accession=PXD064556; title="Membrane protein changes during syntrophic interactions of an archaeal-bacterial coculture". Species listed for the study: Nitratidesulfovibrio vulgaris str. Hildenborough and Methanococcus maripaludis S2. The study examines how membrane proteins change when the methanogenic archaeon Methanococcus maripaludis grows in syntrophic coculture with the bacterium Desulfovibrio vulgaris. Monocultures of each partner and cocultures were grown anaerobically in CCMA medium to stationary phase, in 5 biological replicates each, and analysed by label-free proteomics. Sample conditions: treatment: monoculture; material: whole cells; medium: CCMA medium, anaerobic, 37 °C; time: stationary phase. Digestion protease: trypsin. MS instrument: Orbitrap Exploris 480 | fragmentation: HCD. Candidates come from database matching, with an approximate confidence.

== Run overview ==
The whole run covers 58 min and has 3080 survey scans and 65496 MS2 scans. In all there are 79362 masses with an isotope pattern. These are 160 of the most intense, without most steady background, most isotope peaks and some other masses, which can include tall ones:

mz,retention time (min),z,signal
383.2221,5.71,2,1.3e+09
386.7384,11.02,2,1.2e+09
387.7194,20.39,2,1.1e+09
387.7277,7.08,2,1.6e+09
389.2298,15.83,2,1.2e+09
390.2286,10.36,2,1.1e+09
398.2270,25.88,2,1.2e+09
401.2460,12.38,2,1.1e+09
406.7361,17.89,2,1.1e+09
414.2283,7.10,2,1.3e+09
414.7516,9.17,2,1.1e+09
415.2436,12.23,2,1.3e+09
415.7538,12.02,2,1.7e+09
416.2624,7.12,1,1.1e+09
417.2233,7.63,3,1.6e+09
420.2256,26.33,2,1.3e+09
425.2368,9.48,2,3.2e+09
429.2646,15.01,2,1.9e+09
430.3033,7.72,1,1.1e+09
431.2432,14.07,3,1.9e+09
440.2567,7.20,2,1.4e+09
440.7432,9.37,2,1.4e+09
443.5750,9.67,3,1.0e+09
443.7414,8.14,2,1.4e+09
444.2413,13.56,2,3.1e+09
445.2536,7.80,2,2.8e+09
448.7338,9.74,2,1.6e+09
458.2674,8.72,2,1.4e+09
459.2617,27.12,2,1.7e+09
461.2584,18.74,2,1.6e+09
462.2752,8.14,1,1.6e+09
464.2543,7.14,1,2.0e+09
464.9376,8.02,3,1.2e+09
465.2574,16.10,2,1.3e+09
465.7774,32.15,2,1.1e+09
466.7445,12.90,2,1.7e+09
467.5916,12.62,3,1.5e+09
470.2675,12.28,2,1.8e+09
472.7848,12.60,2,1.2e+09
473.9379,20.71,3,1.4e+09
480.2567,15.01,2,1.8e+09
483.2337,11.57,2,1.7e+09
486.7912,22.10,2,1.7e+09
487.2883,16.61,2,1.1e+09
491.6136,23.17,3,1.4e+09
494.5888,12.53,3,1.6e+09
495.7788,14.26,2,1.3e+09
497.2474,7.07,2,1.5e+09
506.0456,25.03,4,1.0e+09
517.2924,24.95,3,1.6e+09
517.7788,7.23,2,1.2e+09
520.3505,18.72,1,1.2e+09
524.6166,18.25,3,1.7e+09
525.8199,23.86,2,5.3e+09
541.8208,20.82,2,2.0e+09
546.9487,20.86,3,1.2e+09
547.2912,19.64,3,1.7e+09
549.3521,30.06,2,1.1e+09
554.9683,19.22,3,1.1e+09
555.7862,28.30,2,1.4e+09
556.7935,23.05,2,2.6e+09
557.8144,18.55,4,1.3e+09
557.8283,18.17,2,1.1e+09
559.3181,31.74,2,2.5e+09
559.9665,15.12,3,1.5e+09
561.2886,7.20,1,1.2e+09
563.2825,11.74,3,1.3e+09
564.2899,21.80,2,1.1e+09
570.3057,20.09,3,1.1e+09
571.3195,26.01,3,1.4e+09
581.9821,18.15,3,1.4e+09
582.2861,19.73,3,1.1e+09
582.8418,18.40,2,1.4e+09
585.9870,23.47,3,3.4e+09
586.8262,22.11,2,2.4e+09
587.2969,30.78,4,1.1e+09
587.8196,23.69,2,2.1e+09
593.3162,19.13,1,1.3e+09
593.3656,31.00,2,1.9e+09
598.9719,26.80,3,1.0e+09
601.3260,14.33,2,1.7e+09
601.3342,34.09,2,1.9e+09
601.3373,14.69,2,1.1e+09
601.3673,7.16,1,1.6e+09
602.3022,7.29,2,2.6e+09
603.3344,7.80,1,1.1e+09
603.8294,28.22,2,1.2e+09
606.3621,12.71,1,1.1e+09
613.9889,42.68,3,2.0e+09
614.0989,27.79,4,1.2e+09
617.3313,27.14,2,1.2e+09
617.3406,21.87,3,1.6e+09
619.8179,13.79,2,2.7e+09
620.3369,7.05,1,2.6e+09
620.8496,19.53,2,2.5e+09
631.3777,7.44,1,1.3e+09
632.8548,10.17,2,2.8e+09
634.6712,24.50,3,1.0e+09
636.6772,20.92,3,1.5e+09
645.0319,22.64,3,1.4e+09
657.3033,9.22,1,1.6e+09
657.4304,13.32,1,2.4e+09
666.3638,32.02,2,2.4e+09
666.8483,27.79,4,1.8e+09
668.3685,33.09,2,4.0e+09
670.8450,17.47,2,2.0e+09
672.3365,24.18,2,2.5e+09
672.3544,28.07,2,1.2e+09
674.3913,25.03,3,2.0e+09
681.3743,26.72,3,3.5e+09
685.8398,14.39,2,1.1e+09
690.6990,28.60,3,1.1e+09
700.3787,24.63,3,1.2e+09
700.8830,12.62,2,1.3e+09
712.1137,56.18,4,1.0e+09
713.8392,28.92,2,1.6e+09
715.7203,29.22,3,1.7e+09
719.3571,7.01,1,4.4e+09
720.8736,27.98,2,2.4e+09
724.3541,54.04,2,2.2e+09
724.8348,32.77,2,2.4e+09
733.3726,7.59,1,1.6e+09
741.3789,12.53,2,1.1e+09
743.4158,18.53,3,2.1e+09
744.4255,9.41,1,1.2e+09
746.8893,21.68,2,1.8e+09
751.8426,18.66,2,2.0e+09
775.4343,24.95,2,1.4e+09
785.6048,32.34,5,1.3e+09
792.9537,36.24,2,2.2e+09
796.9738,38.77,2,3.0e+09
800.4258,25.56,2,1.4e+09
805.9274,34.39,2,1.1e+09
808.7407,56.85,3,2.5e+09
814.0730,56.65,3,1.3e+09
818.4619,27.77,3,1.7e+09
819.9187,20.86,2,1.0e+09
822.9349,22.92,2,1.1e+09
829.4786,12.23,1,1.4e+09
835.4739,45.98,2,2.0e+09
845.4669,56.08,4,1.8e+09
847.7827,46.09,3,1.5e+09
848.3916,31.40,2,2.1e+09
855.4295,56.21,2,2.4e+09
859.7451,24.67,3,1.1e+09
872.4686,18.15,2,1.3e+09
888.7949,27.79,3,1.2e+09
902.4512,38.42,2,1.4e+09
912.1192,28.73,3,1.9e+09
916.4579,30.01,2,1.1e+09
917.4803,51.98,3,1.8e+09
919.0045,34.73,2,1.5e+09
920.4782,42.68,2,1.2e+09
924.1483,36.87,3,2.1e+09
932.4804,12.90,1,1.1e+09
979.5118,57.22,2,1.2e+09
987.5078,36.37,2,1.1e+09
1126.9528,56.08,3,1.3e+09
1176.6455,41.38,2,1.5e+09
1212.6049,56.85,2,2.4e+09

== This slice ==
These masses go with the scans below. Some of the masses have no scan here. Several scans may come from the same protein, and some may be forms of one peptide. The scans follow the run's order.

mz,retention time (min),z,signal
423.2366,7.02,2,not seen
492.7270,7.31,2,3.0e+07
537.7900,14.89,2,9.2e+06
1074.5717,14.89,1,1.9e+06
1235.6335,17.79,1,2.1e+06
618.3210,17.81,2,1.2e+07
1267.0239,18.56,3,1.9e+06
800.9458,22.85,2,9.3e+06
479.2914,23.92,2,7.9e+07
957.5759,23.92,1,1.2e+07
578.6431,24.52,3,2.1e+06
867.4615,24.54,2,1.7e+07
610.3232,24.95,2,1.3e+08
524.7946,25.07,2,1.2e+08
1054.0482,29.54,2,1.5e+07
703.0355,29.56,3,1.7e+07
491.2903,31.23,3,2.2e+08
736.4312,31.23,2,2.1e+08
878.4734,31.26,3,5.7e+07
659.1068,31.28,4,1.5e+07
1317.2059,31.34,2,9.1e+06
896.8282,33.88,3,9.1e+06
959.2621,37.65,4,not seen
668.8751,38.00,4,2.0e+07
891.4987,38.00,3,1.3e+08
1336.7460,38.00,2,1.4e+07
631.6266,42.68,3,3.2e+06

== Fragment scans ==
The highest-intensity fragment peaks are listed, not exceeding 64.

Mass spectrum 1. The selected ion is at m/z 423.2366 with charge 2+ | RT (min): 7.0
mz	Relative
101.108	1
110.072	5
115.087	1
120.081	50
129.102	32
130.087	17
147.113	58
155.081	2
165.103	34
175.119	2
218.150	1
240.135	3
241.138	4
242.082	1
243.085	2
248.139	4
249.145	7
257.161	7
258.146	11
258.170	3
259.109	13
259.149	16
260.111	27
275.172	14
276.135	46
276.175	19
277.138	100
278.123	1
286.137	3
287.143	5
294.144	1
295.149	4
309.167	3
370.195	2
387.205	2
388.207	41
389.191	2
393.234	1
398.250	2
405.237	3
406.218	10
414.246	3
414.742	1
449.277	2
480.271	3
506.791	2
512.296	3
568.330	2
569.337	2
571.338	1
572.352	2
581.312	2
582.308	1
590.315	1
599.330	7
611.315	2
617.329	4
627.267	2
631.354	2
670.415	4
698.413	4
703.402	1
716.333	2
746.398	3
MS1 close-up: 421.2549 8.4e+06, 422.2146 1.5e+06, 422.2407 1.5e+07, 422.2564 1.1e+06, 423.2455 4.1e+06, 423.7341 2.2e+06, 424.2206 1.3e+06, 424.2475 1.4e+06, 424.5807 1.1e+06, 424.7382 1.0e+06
Ions assigned: -
Sequence: unassigned

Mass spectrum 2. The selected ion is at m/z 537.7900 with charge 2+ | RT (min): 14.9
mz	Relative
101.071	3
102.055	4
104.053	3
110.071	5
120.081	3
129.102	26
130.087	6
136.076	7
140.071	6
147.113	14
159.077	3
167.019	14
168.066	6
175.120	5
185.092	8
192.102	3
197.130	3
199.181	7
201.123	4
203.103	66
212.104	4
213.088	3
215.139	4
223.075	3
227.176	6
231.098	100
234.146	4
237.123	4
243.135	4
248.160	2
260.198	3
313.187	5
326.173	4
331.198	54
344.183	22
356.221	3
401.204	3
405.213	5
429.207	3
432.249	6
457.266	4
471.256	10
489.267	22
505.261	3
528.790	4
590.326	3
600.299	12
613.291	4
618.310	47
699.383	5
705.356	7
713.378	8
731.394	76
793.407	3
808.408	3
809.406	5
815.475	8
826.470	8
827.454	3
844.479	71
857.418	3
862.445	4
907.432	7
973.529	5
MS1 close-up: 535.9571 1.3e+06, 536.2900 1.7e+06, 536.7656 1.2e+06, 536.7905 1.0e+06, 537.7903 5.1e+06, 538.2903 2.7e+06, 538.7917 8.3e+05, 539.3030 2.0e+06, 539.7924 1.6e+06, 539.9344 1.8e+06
Ions assigned: 147.113 [y1 +K]; 234.146 [y2 +S]; 331.198 [y3 +P]; 432.249 [y4 +T]; 489.267 [y5 +G]; 618.310 [y6 +E]; 731.394 [y7 +L]; 844.479 [y8 +I]; 973.529 [y9 +E]; 231.098 [b2 +TE]; 344.183 [b3 +I]; 457.266 [b4 +L]; 129.102 [y1-H2O]; 130.087 [y1-NH3]; 313.187 [y3-H2O]; 471.256 [y5-H2O]; 600.299 [y6-H2O]; 713.378 [y7-H2O]; 826.470 [y8-H2O]; 827.454 [y8-NH3]; 213.088 [b2-H2O]; 326.173 [b3-H2O]; 203.103 [a2]; 159.077 [int(GT)]; 185.092 [int(PS)]; 199.181 [int(IL-CO)]; 215.139 [int(EI-CO)]; 227.176 [int(IL)]; 243.135 [int(EI)]; 356.221 [int(EIL)]; 401.204 [int(LEGT)]; 102.055 [imm E]
Sequence: TEILEGTPSK - 99%

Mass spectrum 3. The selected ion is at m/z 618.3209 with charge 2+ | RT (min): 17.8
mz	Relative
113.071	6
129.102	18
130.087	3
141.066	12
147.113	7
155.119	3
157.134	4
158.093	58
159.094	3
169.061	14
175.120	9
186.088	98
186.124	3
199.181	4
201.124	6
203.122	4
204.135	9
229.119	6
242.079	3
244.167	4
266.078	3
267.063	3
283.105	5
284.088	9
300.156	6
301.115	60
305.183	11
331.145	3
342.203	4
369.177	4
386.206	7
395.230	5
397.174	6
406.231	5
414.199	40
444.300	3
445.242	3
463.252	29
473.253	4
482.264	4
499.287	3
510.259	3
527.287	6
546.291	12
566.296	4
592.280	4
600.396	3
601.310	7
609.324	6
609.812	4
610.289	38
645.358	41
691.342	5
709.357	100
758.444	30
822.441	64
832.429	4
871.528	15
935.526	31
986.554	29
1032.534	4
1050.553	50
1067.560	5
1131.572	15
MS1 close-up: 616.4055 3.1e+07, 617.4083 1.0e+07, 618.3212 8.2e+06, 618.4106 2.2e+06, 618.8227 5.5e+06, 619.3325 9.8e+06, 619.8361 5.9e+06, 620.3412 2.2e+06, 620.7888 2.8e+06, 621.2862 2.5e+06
Ions assigned: 147.113 [y1 +K]; 204.135 [y2 +G]; 305.183 [y3 +T]; 406.231 [y4 +T]; 463.252 [y5 +G]; 610.289 [y6 +M(ox)]; 709.357 [y7 +V]; 822.441 [y8 +I]; 935.526 [y9 +L]; 1050.553 [y10 +D]; 186.088 [b2 +NA]; 301.115 [b3 +D]; 414.199 [b4 +L]; 527.287 [b5 +I]; 129.102 [y1-H2O]; 130.087 [y1-NH3]; 186.124 [y2-H2O]; 445.242 [y5-H2O]; 546.291 [y6-CH4SO]; 592.280 [y6-H2O]; 645.358 [y7-CH4SO]; 691.342 [y7-H2O]; 758.444 [y8-CH4SO]; 871.528 [y9-CH4SO]; 986.554 [y10-CH4SO]; 1032.534 [y10-H2O]; 169.061 [b2-NH3]; 283.105 [b3-H2O]; 284.088 [b3-NH3]; 397.174 [b4-NH3]; 510.259 [b5-NH3]; 158.093 [a2]; 386.206 [a4]; 499.287 [a5]; 609.812 [p-NH3++]; 201.124 [int(DL-CO)]; 229.119 [int(DL)]; 300.156 [int(ADL)]; 342.203 [int(DLI)]; 159.094 [a2 iso1]
Sequence: NADLIVM(ox)GTTGK - 99%

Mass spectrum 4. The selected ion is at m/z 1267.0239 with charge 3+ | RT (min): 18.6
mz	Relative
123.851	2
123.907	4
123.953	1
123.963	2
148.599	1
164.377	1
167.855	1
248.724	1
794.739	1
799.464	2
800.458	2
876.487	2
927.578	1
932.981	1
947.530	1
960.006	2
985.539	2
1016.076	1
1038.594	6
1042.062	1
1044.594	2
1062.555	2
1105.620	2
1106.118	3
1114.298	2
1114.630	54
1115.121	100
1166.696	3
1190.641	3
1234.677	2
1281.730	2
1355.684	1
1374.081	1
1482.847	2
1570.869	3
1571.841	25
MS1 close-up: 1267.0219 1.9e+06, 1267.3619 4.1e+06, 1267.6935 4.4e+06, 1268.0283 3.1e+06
Ions assigned: -
Sequence: unidentified

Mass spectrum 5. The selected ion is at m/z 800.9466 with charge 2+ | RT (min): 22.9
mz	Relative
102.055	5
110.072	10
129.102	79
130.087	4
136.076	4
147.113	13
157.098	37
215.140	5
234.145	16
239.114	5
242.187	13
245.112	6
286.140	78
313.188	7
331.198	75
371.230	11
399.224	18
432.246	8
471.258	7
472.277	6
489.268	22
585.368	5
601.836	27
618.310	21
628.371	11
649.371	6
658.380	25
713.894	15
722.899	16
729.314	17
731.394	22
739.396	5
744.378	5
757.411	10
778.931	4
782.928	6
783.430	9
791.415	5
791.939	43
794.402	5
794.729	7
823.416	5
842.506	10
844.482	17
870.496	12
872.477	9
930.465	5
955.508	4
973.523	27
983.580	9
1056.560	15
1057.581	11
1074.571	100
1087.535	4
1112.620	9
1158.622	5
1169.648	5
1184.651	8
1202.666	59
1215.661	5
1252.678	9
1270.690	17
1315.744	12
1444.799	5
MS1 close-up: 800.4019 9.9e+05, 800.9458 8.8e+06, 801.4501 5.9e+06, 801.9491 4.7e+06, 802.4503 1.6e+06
Against scan 2, this peptide measures about 526.31 Da heavier. The peaks in common include that scan's y2, y3, y4, y5, y6, y7, y8 and y9. Moved by the same mass: that scan's b2 to 757.411 (b7 here), b3 to 870.496 (b8 here), b4 to 983.580 (b9 here).
Ions assigned: 147.113 [y1 +K]; 234.145 [y2 +S]; 331.198 [y3 +P]; 432.246 [y4 +T]; 489.268 [y5 +G]; 618.310 [y6 +E]; 731.394 [y7 +L]; 844.482 [y8 +I]; 973.523 [y9 +E]; 1074.571 [y10 +T]; 1202.666 [y11 +K]; 601.836 [y11++]; 1315.744 [y12 +I]; 658.380 [y12++]; 1444.799 [y13 +E]; 722.899 [y13++]; 157.098 [b2 +GV]; 286.140 [b3 +E]; 399.224 [b4 +I]; 628.371 [b6 +KT]; 757.411 [b7 +E]; 870.496 [b8 +I]; 983.580 [b9 +L]; 1112.620 [b10 +E]; 1169.648 [b11 +G]; 1270.690 [b12 +T]; 130.087 [y1-NH3]; 313.188 [y3-H2O]; 471.258 [y5-H2O]; 955.508 [y9-H2O]; 1056.560 [y10-H2O]; 1184.651 [y11-H2O]; 649.371 [y12-H2O++]; 713.894 [y13-H2O++]; 739.396 [b7-H2O]; 1252.678 [b12-H2O]; 129.102 [a2]; 371.230 [a4]; 842.506 [a8]; 791.939 [p-H2O++]; 242.187 [int(IK)]; 472.277 [int(EIKT)]; 102.055 [imm E]
Sequence: GVEIKTEILEGTPSK - 99%

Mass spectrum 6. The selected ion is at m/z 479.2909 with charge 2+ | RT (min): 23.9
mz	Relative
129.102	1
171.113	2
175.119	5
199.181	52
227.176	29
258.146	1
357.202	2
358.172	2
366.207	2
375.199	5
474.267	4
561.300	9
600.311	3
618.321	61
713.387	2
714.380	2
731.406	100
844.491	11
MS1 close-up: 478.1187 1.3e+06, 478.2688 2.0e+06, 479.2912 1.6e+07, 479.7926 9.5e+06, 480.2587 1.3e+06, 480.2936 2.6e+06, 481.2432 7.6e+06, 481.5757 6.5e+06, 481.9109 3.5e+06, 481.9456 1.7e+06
Ions assigned: 175.119 [y1 +R]; 375.199 [y3 +AE]; 474.267 [y4 +V]; 561.300 [y5 +S]; 618.321 [y6 +G]; 731.406 [y7 +L]; 366.207 [y7++]; 844.491 [y8 +L]; 227.176 [b2 +LL]; 358.172 [y3-NH3]; 600.311 [y6-H2O]; 714.380 [y7-NH3]; 357.202 [y7-H2O++]; 199.181 [a2]; 171.113 [int(LG)]; 258.146 [int(LGS)]
Sequence: LLLGSVAER - 99%

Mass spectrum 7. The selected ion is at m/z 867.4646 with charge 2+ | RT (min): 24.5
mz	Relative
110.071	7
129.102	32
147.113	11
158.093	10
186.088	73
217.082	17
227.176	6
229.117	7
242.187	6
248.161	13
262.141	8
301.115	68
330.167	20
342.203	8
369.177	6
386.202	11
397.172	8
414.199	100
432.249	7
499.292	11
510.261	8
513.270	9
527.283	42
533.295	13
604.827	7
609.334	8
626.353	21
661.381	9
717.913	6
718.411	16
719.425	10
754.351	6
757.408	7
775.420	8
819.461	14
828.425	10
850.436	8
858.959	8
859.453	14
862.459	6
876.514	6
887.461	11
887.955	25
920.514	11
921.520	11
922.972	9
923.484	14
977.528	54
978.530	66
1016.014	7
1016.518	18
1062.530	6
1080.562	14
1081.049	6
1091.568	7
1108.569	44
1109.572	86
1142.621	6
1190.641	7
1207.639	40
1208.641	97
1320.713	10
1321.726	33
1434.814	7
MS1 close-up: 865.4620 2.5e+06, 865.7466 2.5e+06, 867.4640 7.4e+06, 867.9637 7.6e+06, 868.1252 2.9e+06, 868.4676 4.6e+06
Against scan 3, the neutral mass is about 498.29 Da heavier. The peaks in common include that scan's b2, b3, b4, b5 and y1. Moved by the same mass: scan 3's y6 to 1108.569 (y11 here), y7 to 1207.639 (y12 here), y8 to 1320.713 (y13 here).
Ions assigned: 147.113 [y1 +K]; 262.141 [y2 +D]; 432.249 [y4 +GL]; 533.295 [y5 +T]; 718.411 [y7 +GK]; 819.461 [y8 +T]; 920.514 [y9 +T]; 977.528 [y10 +G]; 1108.569 [y11 +M]; 1207.639 [y12 +V]; 1320.713 [y13 +I]; 186.088 [b2 +NA]; 301.115 [b3 +D]; 414.199 [b4 +L]; 527.283 [b5 +I]; 626.353 [b6 +V]; 1016.518 [b10]; 129.102 [y1-H2O]; 397.172 [b4-NH3]; 510.261 [b5-NH3]; 158.093 [a2]; 386.202 [a4]; 499.292 [a5]; 227.176 [int(LI)]; 229.117 [int(DL)]; 342.203 [int(DLI)]; 921.520 [y9 iso1]; 978.530 [y10 iso1]
Sequence: NADLIVMGTTGKTGLDK - 99%

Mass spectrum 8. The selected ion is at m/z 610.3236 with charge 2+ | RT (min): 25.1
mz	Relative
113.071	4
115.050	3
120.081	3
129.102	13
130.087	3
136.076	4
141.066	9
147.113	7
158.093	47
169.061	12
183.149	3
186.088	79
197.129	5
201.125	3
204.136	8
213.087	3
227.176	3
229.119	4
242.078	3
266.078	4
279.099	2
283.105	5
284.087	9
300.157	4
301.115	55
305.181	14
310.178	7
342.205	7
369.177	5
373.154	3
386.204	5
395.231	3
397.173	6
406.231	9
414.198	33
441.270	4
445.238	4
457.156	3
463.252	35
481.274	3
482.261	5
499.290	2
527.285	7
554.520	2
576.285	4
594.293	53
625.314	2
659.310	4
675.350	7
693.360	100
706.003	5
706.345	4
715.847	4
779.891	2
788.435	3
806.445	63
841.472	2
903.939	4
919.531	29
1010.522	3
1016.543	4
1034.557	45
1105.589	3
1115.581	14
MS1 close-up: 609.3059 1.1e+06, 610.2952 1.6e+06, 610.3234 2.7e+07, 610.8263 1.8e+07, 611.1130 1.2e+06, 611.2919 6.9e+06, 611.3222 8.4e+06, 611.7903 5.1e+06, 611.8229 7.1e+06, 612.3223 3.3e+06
Compared with scan 3, the neutral mass is about 15.99 Da lighter. Shared peaks include scan 3's b3, b4, b5, y1, y2, y3, y4 and y5. Moved by the same mass: scan 3's y6 to 594.293, y7 to 693.360, y8 to 806.445, y9 to 919.531, y10 to 1034.557.
Ions assigned: 147.113 [y1 +K]; 204.136 [y2 +G]; 305.181 [y3 +T]; 406.231 [y4 +T]; 463.252 [y5 +G]; 594.293 [y6 +M]; 693.360 [y7 +V]; 806.445 [y8 +I]; 919.531 [y9 +L]; 1034.557 [y10 +D]; 1105.589 [y11 +A]; 186.088 [b2 +NA]; 301.115 [b3 +D]; 414.198 [b4 +L]; 527.285 [b5 +I]; 129.102 [y1-H2O]; 130.087 [y1-NH3]; 445.238 [y5-H2O]; 576.285 [y6-H2O]; 675.350 [y7-H2O]; 788.435 [y8-H2O]; 1016.543 [y10-H2O]; 169.061 [b2-NH3]; 283.105 [b3-H2O]; 284.087 [b3-NH3]; 397.173 [b4-NH3]; 158.093 [a2]; 386.204 [a4]; 499.290 [a5]; 201.125 [int(DL-CO)]; 227.176 [int(LI)]; 229.119 [int(DL)]; 300.157 [int(ADL)]; 342.205 [int(DLI)]; 441.270 [int(DLIV)]
Sequence: NADLIVMGTTGK - 99%

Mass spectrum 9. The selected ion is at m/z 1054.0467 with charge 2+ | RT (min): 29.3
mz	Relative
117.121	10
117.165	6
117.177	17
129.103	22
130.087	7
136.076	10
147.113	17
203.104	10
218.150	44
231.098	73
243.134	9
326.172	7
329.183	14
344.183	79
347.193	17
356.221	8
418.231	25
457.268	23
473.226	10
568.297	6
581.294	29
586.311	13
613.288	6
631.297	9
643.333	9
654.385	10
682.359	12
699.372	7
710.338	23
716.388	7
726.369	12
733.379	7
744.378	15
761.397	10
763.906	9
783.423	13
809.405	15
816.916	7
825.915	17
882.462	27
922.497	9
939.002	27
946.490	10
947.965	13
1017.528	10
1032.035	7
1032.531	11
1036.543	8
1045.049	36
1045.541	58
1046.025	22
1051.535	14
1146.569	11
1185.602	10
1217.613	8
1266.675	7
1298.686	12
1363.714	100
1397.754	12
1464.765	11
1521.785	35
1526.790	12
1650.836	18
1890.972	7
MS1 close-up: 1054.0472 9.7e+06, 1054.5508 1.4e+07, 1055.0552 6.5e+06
Compared with scan 2, the neutral mass is about 1032.51 Da heavier. The peaks in common include that scan's b2, b3, b4 and y1. Moved by the same mass: that scan's y3 to 1363.714 (y12 here), y4 to 1464.765 (y13 here), y5 to 1521.785 (y14 here), y6 to 1650.836 (y15 here).
Ions assigned: 147.113 [y1 +K]; 218.150 [y2 +A]; 347.193 [y3 +E]; 418.231 [y4 +A]; 581.294 [y5 +Y]; 710.338 [y6 +E]; 809.405 [y7 +V]; 922.497 [y8 +I]; 1051.535 [y9 +E]; 1363.714 [y12 +PSK]; 682.359 [y12++]; 1464.765 [y13 +T]; 1521.785 [y14 +G]; 761.397 [y14++]; 1650.836 [y15 +E]; 825.915 [y15++]; 882.462 [y16++ +L]; 939.002 [y17++ +I]; 231.098 [b2 +TE]; 344.183 [b3 +I]; 457.268 [b4 +L]; 586.311 [b5 +E]; 643.333 [b6 +G]; 744.378 [b7 +T]; 1185.602 [b11]; 1298.686 [b12 +I]; 1397.754 [b13 +V]; 1526.790 [b14 +E]; 763.906 [b14++]; 129.103 [y1-H2O]; 130.087 [y1-NH3]; 329.183 [y3-H2O]; 816.916 [y15-H2O++]; 326.172 [b3-H2O]; 568.297 [b5-H2O]; 726.369 [b7-H2O]; 203.104 [a2]; 716.388 [a7]; 1045.049 [p-H2O++]; 1045.541 [p-NH3++]; 243.134 [int(EI)]; 356.221 [int(EIL)]; 654.385 [int(PSKEIV)]; 136.076 [imm Y]
Sequence: TEILEGTPSKEIVEYAEAK - 99%

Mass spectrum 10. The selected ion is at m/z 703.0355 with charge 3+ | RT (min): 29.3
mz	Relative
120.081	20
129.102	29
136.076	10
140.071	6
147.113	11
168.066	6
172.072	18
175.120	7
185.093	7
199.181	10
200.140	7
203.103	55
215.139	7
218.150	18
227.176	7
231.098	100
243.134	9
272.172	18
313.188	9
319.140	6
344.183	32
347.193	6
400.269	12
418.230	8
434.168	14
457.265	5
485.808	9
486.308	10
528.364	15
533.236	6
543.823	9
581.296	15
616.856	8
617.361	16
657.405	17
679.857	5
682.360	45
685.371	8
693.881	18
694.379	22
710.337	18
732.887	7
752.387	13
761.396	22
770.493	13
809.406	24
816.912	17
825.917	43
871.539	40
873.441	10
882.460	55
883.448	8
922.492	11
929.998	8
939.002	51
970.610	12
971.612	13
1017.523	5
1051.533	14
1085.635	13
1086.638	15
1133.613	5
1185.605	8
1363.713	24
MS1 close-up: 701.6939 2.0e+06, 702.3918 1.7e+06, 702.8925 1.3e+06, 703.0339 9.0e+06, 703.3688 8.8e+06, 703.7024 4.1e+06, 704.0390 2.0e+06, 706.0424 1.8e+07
The same neutral mass as scan 9, in a different charge state and at about the same time. Recurring here: scan 9's y8, y9, y12, y12++, y14++, y15++, y16++ and y17++.
Ions assigned: 147.113 [y1 +K]; 218.150 [y2 +A]; 347.193 [y3 +E]; 418.230 [y4 +A]; 581.296 [y5 +Y]; 710.337 [y6 +E]; 809.406 [y7 +V]; 922.492 [y8 +I]; 1051.533 [y9 +E]; 1363.713 [y12 +PSK]; 682.360 [y12++]; 732.887 [y13++ +T]; 761.396 [y14++ +G]; 825.917 [y15++ +E]; 882.460 [y16++ +L]; 939.002 [y17++ +I]; 231.098 [b2 +TE]; 344.183 [b3 +I]; 457.265 [b4 +L]; 1185.605 [b11]; 129.102 [y1-H2O]; 200.140 [y2-H2O]; 752.387 [y14-H2O++]; 816.912 [y15-H2O++]; 929.998 [y17-H2O++]; 203.103 [a2]; 185.093 [int(PS)]; 199.181 [int(IL-CO)]; 215.139 [int(EI-CO)]; 227.176 [int(IL)]; 243.134 [int(EI)]; 313.188 [int(PSK)]; 136.076 [imm Y]
Sequence: TEILEGTPSKEIVEYAEAK - 99%

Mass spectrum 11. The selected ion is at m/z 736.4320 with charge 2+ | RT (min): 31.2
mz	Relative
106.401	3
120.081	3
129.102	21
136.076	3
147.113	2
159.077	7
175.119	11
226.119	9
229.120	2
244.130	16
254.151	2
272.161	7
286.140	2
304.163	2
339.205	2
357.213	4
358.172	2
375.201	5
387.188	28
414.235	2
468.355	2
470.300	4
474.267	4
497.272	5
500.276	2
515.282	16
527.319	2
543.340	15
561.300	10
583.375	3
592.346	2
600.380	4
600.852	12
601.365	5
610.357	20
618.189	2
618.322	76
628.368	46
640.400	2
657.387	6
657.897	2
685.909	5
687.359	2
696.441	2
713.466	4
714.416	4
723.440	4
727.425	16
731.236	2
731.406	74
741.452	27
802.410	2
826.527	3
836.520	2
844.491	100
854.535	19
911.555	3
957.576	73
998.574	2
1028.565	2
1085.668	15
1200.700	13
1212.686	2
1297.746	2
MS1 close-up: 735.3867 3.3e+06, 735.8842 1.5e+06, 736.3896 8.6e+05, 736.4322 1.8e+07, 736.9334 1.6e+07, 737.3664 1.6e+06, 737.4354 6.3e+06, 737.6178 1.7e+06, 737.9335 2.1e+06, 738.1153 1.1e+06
Compared with scan 6, the neutral mass is about 514.28 Da heavier. The peaks in common include scan 6's y1, y3, y4, y5, y6, y7 and y8. Moved by the same mass: scan 6's b2 to 741.452 (b7 here).
Ions assigned: 175.119 [y1 +R]; 304.163 [y2 +E]; 375.201 [y3 +A]; 474.267 [y4 +V]; 561.300 [y5 +S]; 618.322 [y6 +G]; 731.406 [y7 +L]; 844.491 [y8 +L]; 957.576 [y9 +L]; 1085.668 [y10 +K]; 543.340 [y10++]; 1200.700 [y11 +D]; 600.852 [y11++]; 685.909 [y13++ +GL]; 159.077 [b2 +TG]; 272.161 [b3 +L]; 387.188 [b4 +D]; 515.282 [b5 +K]; 628.368 [b6 +L]; 741.452 [b7 +L]; 854.535 [b8 +L]; 911.555 [b9 +G]; 1297.746 [b13]; 358.172 [y3-NH3]; 414.235 [y8-NH3++]; 254.151 [b3-H2O]; 497.272 [b5-H2O]; 610.357 [b6-H2O]; 723.440 [b7-H2O]; 836.520 [b8-H2O]; 727.425 [p-H2O++]; 229.120 [int(LD)]; 244.130 [int(DK)]; 286.140 [int(GLD)]; 357.213 [int(LDK)]; 468.355 [int(KLLL)]; 470.300 [int(LDKL)]
Sequence: TGLDKLLLGSVAER - 99%

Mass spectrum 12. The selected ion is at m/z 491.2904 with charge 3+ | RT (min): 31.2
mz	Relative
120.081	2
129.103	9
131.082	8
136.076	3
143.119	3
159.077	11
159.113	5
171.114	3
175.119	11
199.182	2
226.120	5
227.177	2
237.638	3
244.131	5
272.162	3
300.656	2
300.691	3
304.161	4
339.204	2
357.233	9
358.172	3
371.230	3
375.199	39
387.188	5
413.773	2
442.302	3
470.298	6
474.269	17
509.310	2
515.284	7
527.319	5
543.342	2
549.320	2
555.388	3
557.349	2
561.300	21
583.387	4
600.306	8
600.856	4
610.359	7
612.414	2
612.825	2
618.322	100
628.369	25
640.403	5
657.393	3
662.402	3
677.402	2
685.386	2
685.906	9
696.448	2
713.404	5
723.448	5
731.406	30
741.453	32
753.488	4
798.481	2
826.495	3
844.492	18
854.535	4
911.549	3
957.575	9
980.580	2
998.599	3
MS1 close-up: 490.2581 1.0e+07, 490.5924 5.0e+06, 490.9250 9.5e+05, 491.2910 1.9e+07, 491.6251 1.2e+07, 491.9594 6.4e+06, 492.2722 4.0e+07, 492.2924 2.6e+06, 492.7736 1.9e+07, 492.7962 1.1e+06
Same neutral mass as scan 11, at another charge and at about the same time. The peaks in common include scan 11's y5, y6, y7, y8, y9, y10++, y11++ and y13++.
Ions assigned: 175.119 [y1 +R]; 304.161 [y2 +E]; 375.199 [y3 +A]; 474.269 [y4 +V]; 237.638 [y4++]; 561.300 [y5 +S]; 618.322 [y6 +G]; 731.406 [y7 +L]; 844.492 [y8 +L]; 957.575 [y9 +L]; 543.342 [y10++ +K]; 600.856 [y11++ +D]; 657.393 [y12++ +L]; 685.906 [y13++ +G]; 159.077 [b2 +TG]; 272.162 [b3 +L]; 387.188 [b4 +D]; 515.284 [b5 +K]; 628.369 [b6 +L]; 741.453 [b7 +L]; 371.230 [b7++]; 854.535 [b8 +L]; 998.599 [b10 +GS]; 358.172 [y3-NH3]; 600.306 [y6-H2O]; 300.656 [y6-H2O++]; 610.359 [b6-H2O]; 723.448 [b7-H2O]; 980.580 [b10-H2O]; 131.082 [a2]; 143.119 [int(GL-CO)]; 171.114 [int(GL)]; 199.182 [int(LL-CO)]; 227.177 [int(LL)]; 244.131 [int(DK)]; 470.298 [int(LDKL)]
Sequence: TGLDKLLLGSVAER - 99%

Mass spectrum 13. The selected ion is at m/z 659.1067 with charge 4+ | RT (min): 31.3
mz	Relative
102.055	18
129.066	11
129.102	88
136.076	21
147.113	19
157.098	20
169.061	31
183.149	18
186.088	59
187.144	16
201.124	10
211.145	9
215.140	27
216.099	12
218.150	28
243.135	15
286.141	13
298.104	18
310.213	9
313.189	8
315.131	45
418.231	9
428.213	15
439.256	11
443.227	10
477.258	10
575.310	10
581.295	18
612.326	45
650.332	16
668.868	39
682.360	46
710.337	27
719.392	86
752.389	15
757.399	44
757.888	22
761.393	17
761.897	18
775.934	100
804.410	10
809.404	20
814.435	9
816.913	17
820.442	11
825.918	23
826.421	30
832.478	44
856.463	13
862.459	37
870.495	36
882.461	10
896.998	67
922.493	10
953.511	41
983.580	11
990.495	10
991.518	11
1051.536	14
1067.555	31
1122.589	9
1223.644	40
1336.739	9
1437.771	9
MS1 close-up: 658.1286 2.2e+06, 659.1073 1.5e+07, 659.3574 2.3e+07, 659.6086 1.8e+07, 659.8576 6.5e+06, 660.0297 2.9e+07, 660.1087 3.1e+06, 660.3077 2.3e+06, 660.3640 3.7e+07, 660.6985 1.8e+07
Against scan 10, the neutral mass is about 526.31 Da heavier. Recurring here: that scan's y6, y7, y8, y9, y12++, y14++, y15++ and y16++. Moved by the same mass: scan 10's b3 to 870.495 (b8 here), b4 to 983.580 (b9 here).
Ions assigned: 147.113 [y1 +K]; 218.150 [y2 +A]; 418.231 [y4 +AE]; 581.295 [y5 +Y]; 710.337 [y6 +E]; 809.404 [y7 +V]; 922.493 [y8 +I]; 1051.536 [y9 +E]; 682.360 [y12++ +PSK]; 761.393 [y14++ +GT]; 825.918 [y15++ +E]; 882.461 [y16++ +L]; 157.098 [b2 +GV]; 286.141 [b3 +E]; 870.495 [b8]; 983.580 [b9 +L]; 856.463 [b16++]; 201.124 [y2-NH3]; 752.389 [y14-H2O++]; 816.913 [y15-H2O++]; 129.102 [a2]; 313.189 [int(PSK)]; 102.055 [imm E]; 136.076 [imm Y]; 761.897 [y14++ iso1]; 826.421 [y15++ iso1]
Sequence: GVEIKTEILEGTPSKEIVEYAEAK - 99%
Probably co-isolated: GQEIITIGVNPEKFYAAK (3+), giving 186.088 [b2]; 315.131 [b3]; 428.213 [b4]; 953.511 [y8]; 1067.555 [y9]; 1223.644 [y11]; 1437.771 [y13]

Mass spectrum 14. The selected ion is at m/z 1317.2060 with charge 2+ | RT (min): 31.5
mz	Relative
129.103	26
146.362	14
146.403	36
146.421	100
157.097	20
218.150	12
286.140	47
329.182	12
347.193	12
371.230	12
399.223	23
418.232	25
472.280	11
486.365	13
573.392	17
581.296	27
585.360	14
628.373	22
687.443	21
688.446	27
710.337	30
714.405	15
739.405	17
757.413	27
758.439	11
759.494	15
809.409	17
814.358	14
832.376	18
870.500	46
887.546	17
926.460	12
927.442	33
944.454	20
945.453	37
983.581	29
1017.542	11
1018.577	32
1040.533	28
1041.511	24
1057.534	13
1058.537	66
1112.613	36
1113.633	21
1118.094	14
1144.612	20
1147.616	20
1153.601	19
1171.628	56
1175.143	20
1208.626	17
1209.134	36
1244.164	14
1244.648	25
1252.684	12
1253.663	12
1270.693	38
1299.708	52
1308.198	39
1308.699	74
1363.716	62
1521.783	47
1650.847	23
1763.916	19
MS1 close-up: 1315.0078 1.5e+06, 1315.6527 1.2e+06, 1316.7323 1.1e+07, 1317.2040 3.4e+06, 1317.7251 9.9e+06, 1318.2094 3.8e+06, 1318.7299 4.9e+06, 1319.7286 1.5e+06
Same neutral mass as scan 13, at another charge and at about the same time. Shared peaks include that scan's b3, b8, b9, y2, y4, y5, y6 and y7.
Ions assigned: 218.150 [y2 +AK]; 347.193 [y3 +E]; 418.232 [y4 +A]; 581.296 [y5 +Y]; 710.337 [y6 +E]; 809.409 [y7 +V]; 1363.716 [y12]; 1521.783 [y14 +GT]; 1650.847 [y15 +E]; 1763.916 [y16 +L]; 1118.094 [y20++]; 157.097 [b2 +GV]; 286.140 [b3 +E]; 399.223 [b4 +I]; 628.373 [b6 +KT]; 757.413 [b7 +E]; 870.500 [b8 +I]; 983.581 [b9 +L]; 1112.613 [b10 +E]; 1270.693 [b12 +GT]; 1208.626 [b22++]; 1244.164 [b23++ +A]; 329.182 [y3-H2O]; 739.405 [b7-H2O]; 1252.684 [b12-H2O]; 1253.663 [b12-NH3]; 129.103 [a2]; 371.230 [a4]; 1308.198 [p-H2O++]; 1308.699 [p-NH3++]; 472.280 [int(EIKT)]; 1209.134 [b22++ iso1]
Sequence: GVEIKTEILEGTPSKEIVEYAEAK - 99%

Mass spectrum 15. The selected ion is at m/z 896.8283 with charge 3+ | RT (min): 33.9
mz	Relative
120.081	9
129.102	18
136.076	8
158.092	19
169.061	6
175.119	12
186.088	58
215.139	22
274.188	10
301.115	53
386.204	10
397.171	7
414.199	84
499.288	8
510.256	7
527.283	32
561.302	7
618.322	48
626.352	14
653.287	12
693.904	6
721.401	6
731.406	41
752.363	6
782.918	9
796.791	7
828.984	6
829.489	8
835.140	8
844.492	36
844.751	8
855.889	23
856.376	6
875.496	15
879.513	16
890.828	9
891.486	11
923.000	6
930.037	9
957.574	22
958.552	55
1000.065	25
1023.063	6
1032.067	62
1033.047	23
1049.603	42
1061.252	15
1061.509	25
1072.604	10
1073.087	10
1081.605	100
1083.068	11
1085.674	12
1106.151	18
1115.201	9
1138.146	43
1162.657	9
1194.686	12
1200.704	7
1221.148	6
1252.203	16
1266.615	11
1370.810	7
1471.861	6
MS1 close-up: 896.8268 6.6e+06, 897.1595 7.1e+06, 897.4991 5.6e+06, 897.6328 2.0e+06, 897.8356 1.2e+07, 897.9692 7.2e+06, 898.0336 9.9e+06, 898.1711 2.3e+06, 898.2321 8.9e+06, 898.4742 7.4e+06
Compared with scan 3, this peptide measures about 1452.84 Da heavier. Recurring here: that scan's b2, b3, b4 and b5.
Ions assigned: 175.119 [y1 +R]; 561.302 [y5]; 618.322 [y6 +G]; 731.406 [y7 +L]; 844.492 [y8 +L]; 957.574 [y9 +L]; 1085.674 [y10 +K]; 1200.704 [y11 +D]; 1370.810 [y13 +GL]; 1471.861 [y14 +T]; 828.984 [y16++ +GK]; 879.513 [y17++ +T]; 930.037 [y18++ +T]; 958.552 [y19++ +G]; 1032.067 [y20++ +M(ox)]; 1081.605 [y21++ +V]; 1138.146 [y22++ +I]; 1194.686 [y23++ +L]; 796.791 [y23+++]; 1252.203 [y24++ +D]; 835.140 [y24+++]; 186.088 [b2 +NA]; 301.115 [b3 +D]; 414.199 [b4 +L]; 527.283 [b5 +I]; 626.352 [b6 +V]; 923.000 [b18++]; 1000.065 [y20-CH4SO++]; 1023.063 [y20-H2O++]; 1049.603 [y21-CH4SO++]; 1072.604 [y21-H2O++]; 1073.087 [y21-NH3++]; 169.061 [b2-NH3]; 397.171 [b4-NH3]; 510.256 [b5-NH3]; 158.092 [a2]; 386.204 [a4]; 499.288 [a5]; 875.496 [p-CH4SO+++]; 890.828 [p-H2O+++]; 829.489 [y16++ iso1]
Sequence: NADLIVM(ox)GTTGKTGLDKLLLGSVAER - 99%

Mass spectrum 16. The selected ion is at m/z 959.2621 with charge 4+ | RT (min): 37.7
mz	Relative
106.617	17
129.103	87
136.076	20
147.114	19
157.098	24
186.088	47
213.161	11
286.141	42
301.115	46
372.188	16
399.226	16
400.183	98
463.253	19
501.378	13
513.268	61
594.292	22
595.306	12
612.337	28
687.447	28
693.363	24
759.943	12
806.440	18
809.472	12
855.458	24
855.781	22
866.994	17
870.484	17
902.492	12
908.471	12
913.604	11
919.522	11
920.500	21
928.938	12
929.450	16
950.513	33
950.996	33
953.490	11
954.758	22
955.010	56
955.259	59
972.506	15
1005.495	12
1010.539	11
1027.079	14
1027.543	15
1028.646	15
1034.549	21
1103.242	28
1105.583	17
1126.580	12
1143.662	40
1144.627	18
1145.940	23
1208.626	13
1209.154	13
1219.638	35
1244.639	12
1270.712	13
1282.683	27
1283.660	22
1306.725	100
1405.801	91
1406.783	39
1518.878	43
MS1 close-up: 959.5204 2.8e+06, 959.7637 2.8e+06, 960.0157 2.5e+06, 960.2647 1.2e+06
Against scan 13, the neutral mass is about 1200.62 Da heavier. Shared peaks include that scan's b2, b3, b8 and y1. Shifted by that mass, divided by the ion's charge: scan 13's y12++ to 1282.683 (y24++ here).
Ions assigned: 147.114 [y1 +K]; 463.253 [y5]; 594.292 [y6 +M]; 693.363 [y7 +V]; 806.440 [y8 +I]; 919.522 [y9 +L]; 1034.549 [y10 +D]; 1105.583 [y11 +A]; 1219.638 [y12 +N]; 1126.580 [y21++]; 1282.683 [y24++ +PSK]; 855.458 [y24+++]; 1103.242 [y31+++]; 1145.940 [y32+++ +K]; 157.098 [b2 +GV]; 286.141 [b3 +E]; 399.226 [b4 +I]; 870.484 [b8]; 1270.712 [b12]; 1208.626 [b22++]; 972.506 [b27+++]; 902.492 [y9-NH3]; 129.103 [a2]; 954.758 [p-H2O++++]; 955.010 [p-NH3++++]; 136.076 [imm Y]; 955.259 [p-NH3++++ iso1]
Sequence: GVEIKTEILEGTPSKEIVEYAEAKNADLIVMGTTGK - 99%
Probably co-isolated: NADVIVYDDLIGEKLLK (2+), giving 186.088 [b2]; 301.115 [b3]; 400.183 [b4]; 501.378 [y4]; 513.268 [b5]; 612.337 [b6]; 687.447 [y6]; 1143.662 [y10]; 1306.725 [y11]; 1405.801 [y12]; 1518.878 [y13]

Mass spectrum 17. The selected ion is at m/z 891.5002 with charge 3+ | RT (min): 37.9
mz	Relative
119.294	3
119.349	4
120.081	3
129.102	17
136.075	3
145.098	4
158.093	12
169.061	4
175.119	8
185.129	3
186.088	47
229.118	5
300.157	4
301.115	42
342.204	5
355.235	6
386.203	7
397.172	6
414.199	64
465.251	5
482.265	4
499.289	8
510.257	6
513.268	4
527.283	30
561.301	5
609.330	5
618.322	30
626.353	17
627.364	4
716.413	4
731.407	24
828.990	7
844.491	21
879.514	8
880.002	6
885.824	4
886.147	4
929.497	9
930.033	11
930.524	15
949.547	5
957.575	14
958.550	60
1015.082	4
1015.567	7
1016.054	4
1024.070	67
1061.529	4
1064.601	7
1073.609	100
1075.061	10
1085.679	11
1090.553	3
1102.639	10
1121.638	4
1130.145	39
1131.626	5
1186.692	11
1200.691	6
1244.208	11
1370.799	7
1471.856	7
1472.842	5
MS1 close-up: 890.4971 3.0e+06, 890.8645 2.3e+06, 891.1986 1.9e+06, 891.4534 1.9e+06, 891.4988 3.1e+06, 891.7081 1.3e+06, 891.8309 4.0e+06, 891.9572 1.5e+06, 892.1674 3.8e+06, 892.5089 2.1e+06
Against scan 15, the neutral mass is about 15.98 Da lighter. The peaks in common include scan 15's y10, y11, y13, y14, y16++, y17++, y18++ and y19++. Shifted by that mass, divided by the ion's charge: scan 15's y20++ to 1024.070, y21++ to 1073.609, y22++ to 1130.145, y23++ to 1186.692, y24++ to 1244.208.
Ions assigned: 175.119 [y1 +R]; 561.301 [y5]; 618.322 [y6 +G]; 731.407 [y7 +L]; 844.491 [y8 +L]; 957.575 [y9 +L]; 1085.679 [y10 +K]; 1200.691 [y11 +D]; 1370.799 [y13 +GL]; 1471.856 [y14 +T]; 828.990 [y16++ +GK]; 879.514 [y17++ +T]; 930.033 [y18++ +T]; 958.550 [y19++ +G]; 1024.070 [y20++ +M]; 1073.609 [y21++ +V]; 1130.145 [y22++ +I]; 1186.692 [y23++ +L]; 1244.208 [y24++ +D]; 186.088 [b2 +NA]; 301.115 [b3 +D]; 414.199 [b4 +L]; 527.283 [b5 +I]; 626.353 [b6 +V]; 949.547 [y19-H2O++]; 1064.601 [y21-H2O++]; 1121.638 [y22-NH3++]; 169.061 [b2-NH3]; 397.172 [b4-NH3]; 510.257 [b5-NH3]; 609.330 [b6-NH3]; 158.093 [a2]; 386.203 [a4]; 499.289 [a5]; 885.824 [p-NH3+++]; 229.118 [int(DL)]; 300.157 [int(ADL)]; 342.204 [int(DLI)]
Sequence: NADLIVMGTTGKTGLDKLLLGSVAER - 99%

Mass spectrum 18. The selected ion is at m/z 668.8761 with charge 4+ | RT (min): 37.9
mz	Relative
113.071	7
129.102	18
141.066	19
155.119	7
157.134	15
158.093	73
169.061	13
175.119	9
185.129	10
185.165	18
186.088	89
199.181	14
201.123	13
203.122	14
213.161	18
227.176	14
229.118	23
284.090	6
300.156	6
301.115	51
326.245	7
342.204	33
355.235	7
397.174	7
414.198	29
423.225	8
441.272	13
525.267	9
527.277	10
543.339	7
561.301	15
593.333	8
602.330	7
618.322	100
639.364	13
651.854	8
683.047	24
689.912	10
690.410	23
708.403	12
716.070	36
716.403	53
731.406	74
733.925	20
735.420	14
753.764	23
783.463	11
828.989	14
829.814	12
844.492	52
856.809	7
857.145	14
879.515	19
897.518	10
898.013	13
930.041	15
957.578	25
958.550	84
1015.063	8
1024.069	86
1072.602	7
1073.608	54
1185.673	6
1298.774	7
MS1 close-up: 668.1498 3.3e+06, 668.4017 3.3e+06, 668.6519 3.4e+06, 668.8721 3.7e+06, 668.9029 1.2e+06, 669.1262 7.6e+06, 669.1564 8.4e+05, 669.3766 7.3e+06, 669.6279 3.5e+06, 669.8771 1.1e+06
The same neutral mass as scan 17, in a different charge state and at about the same time. Shared peaks include scan 17's y8, y9, y16++, y17++, y18++, y19++, y20++ and y21++.
Ions assigned: 175.119 [y1 +R]; 561.301 [y5]; 618.322 [y6 +G]; 731.406 [y7 +L]; 844.492 [y8 +L]; 957.578 [y9 +L]; 543.339 [y10++ +K]; 828.989 [y16++]; 879.515 [y17++ +T]; 930.041 [y18++ +T]; 958.550 [y19++ +G]; 639.364 [y19+++]; 1024.069 [y20++ +M]; 683.047 [y20+++]; 1073.608 [y21++ +V]; 716.070 [y21+++]; 753.764 [y22+++ +I]; 186.088 [b2 +NA]; 301.115 [b3 +D]; 414.198 [b4 +L]; 1015.063 [y20-H2O++]; 169.061 [b2-NH3]; 284.090 [b3-NH3]; 397.174 [b4-NH3]; 158.093 [a2]; 185.165 [int(IV-CO)]; 199.181 [int(LI-CO)]; 201.123 [int(DL-CO)]; 213.161 [int(IV)]; 227.176 [int(LI)]; 229.118 [int(DL)]; 300.156 [int(ADL)]; 326.245 [int(LIV)]; 342.204 [int(DLI)]; 441.272 [int(DLIV)]; 716.403 [y21+++ iso1]
Sequence: NADLIVMGTTGKTGLDKLLLGSVAER - 99%

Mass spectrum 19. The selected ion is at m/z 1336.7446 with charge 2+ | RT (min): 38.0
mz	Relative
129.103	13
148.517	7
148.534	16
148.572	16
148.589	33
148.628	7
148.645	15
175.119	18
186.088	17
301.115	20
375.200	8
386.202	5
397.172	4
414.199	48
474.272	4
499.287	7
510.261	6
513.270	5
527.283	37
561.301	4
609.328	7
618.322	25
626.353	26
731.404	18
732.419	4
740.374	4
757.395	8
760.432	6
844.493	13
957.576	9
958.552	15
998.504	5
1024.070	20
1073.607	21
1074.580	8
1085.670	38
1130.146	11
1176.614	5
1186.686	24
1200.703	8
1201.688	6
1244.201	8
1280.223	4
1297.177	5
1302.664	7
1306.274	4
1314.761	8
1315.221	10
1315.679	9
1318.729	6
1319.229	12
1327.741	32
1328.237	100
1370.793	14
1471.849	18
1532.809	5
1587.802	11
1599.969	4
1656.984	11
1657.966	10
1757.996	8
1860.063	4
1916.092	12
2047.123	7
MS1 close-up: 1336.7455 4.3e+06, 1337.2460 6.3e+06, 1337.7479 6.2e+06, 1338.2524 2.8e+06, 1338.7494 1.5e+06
The same neutral mass as scan 18, at another charge and at about the same time. Shared peaks include scan 18's y5, y6, y7, y8, y9, y19++, y20++ and y21++.
Ions assigned: 175.119 [y1 +R]; 375.200 [y3 +AE]; 474.272 [y4 +V]; 561.301 [y5 +S]; 618.322 [y6 +G]; 731.404 [y7 +L]; 844.493 [y8 +L]; 957.576 [y9 +L]; 1085.670 [y10 +K]; 1200.703 [y11 +D]; 1370.793 [y13 +GL]; 1471.849 [y14 +T]; 1656.984 [y16 +GK]; 1916.092 [y19 +GTT]; 958.552 [y19++]; 2047.123 [y20 +M]; 1024.070 [y20++]; 1073.607 [y21++ +V]; 1130.146 [y22++ +I]; 1186.686 [y23++ +L]; 1244.201 [y24++ +D]; 186.088 [b2 +NA]; 301.115 [b3 +D]; 414.199 [b4 +L]; 527.283 [b5 +I]; 626.353 [b6 +V]; 757.395 [b7 +M]; 1302.664 [b13]; 1587.802 [b16 +GLD]; 397.172 [b4-NH3]; 510.261 [b5-NH3]; 609.328 [b6-NH3]; 740.374 [b7-NH3]; 998.504 [b10-H2O]; 386.202 [a4]; 499.287 [a5]; 1327.741 [p-H2O++]; 1328.237 [p-NH3++]
Sequence: NADLIVMGTTGKTGLDKLLLGSVAER - 99%

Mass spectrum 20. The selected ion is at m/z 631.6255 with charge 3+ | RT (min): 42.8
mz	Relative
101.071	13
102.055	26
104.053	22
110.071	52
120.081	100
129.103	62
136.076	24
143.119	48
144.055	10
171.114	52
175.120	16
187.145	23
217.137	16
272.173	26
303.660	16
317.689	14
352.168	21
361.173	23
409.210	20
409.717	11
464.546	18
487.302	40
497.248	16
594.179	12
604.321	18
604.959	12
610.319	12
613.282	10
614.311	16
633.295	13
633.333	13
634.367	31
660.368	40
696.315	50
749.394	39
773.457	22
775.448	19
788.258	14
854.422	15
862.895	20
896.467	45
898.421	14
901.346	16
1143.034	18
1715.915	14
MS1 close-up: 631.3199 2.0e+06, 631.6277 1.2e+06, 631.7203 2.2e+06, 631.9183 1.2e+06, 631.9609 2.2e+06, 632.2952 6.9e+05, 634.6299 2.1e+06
Ions assigned: -
Sequence: not identified

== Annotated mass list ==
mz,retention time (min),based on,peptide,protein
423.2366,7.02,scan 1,unknown,-
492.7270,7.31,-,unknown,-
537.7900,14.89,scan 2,TEILEGTPSK,Universal stress protein (Usp) (Q6LZN9)
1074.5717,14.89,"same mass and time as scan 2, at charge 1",TEILEGTPSK,Universal stress protein (Usp) (Q6LZN9)
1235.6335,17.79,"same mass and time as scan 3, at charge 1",NADLIVM(ox)GTTGK,Universal stress protein (Usp) (Q6LZN9)
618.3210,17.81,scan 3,NADLIVM(ox)GTTGK,Universal stress protein (Usp) (Q6LZN9)
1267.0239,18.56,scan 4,unknown,-
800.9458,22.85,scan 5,GVEIKTEILEGTPSK,Universal stress protein (Usp) (Q6LZN9)
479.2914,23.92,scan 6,LLLGSVAER,Universal stress protein (Usp) (Q6LZN9)
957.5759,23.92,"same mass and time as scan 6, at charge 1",LLLGSVAER,Universal stress protein (Usp) (Q6LZN9)
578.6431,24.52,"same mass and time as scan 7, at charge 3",NADLIVMGTTGKTGLDK,Universal stress protein (Usp) (Q6LZN9)
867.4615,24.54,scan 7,NADLIVMGTTGKTGLDK,Universal stress protein (Usp) (Q6LZN9)
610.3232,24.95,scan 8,NADLIVMGTTGK,Universal stress protein (Usp) (Q6LZN9)
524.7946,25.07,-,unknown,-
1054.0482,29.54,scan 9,TEILEGTPSKEIVEYAEAK,Universal stress protein (Usp) (Q6LZN9)
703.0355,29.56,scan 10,TEILEGTPSKEIVEYAEAK,Universal stress protein (Usp) (Q6LZN9)
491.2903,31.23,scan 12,TGLDKLLLGSVAER,Universal stress protein (Usp) (Q6LZN9)
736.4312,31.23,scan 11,TGLDKLLLGSVAER,Universal stress protein (Usp) (Q6LZN9)
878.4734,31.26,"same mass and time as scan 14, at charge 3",GVEIKTEILEGTPSKEIVEYAEAK,Universal stress protein (Usp) (Q6LZN9)
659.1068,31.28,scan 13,GVEIKTEILEGTPSKEIVEYAEAK,Universal stress protein (Usp) (Q6LZN9)
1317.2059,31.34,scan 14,GVEIKTEILEGTPSKEIVEYAEAK,Universal stress protein (Usp) (Q6LZN9)
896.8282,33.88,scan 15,NADLIVM(ox)GTTGKTGLDKLLLGSVAER,Universal stress protein (Usp) (Q6LZN9)
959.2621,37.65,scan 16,GVEIKTEILEGTPSKEIVEYAEAKNADLIVMGTTGK,Universal stress protein (Usp) (Q6LZN9)
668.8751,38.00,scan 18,NADLIVMGTTGKTGLDKLLLGSVAER,Universal stress protein (Usp) (Q6LZN9)
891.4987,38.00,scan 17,NADLIVMGTTGKTGLDKLLLGSVAER,Universal stress protein (Usp) (Q6LZN9)
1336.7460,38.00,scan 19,NADLIVMGTTGKTGLDKLLLGSVAER,Universal stress protein (Usp) (Q6LZN9)
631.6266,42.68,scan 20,unknown,-

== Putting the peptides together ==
- Scans 2, 3, 5, 6, 7, 8, 9, 10, 11, 12, 13, 14, 15, 16, 17, 18 and 19: 10 peptides of Universal stress protein (Usp) (MMP0585, Q6LZN9). These scans cover residues 80-129 of its 145 residues.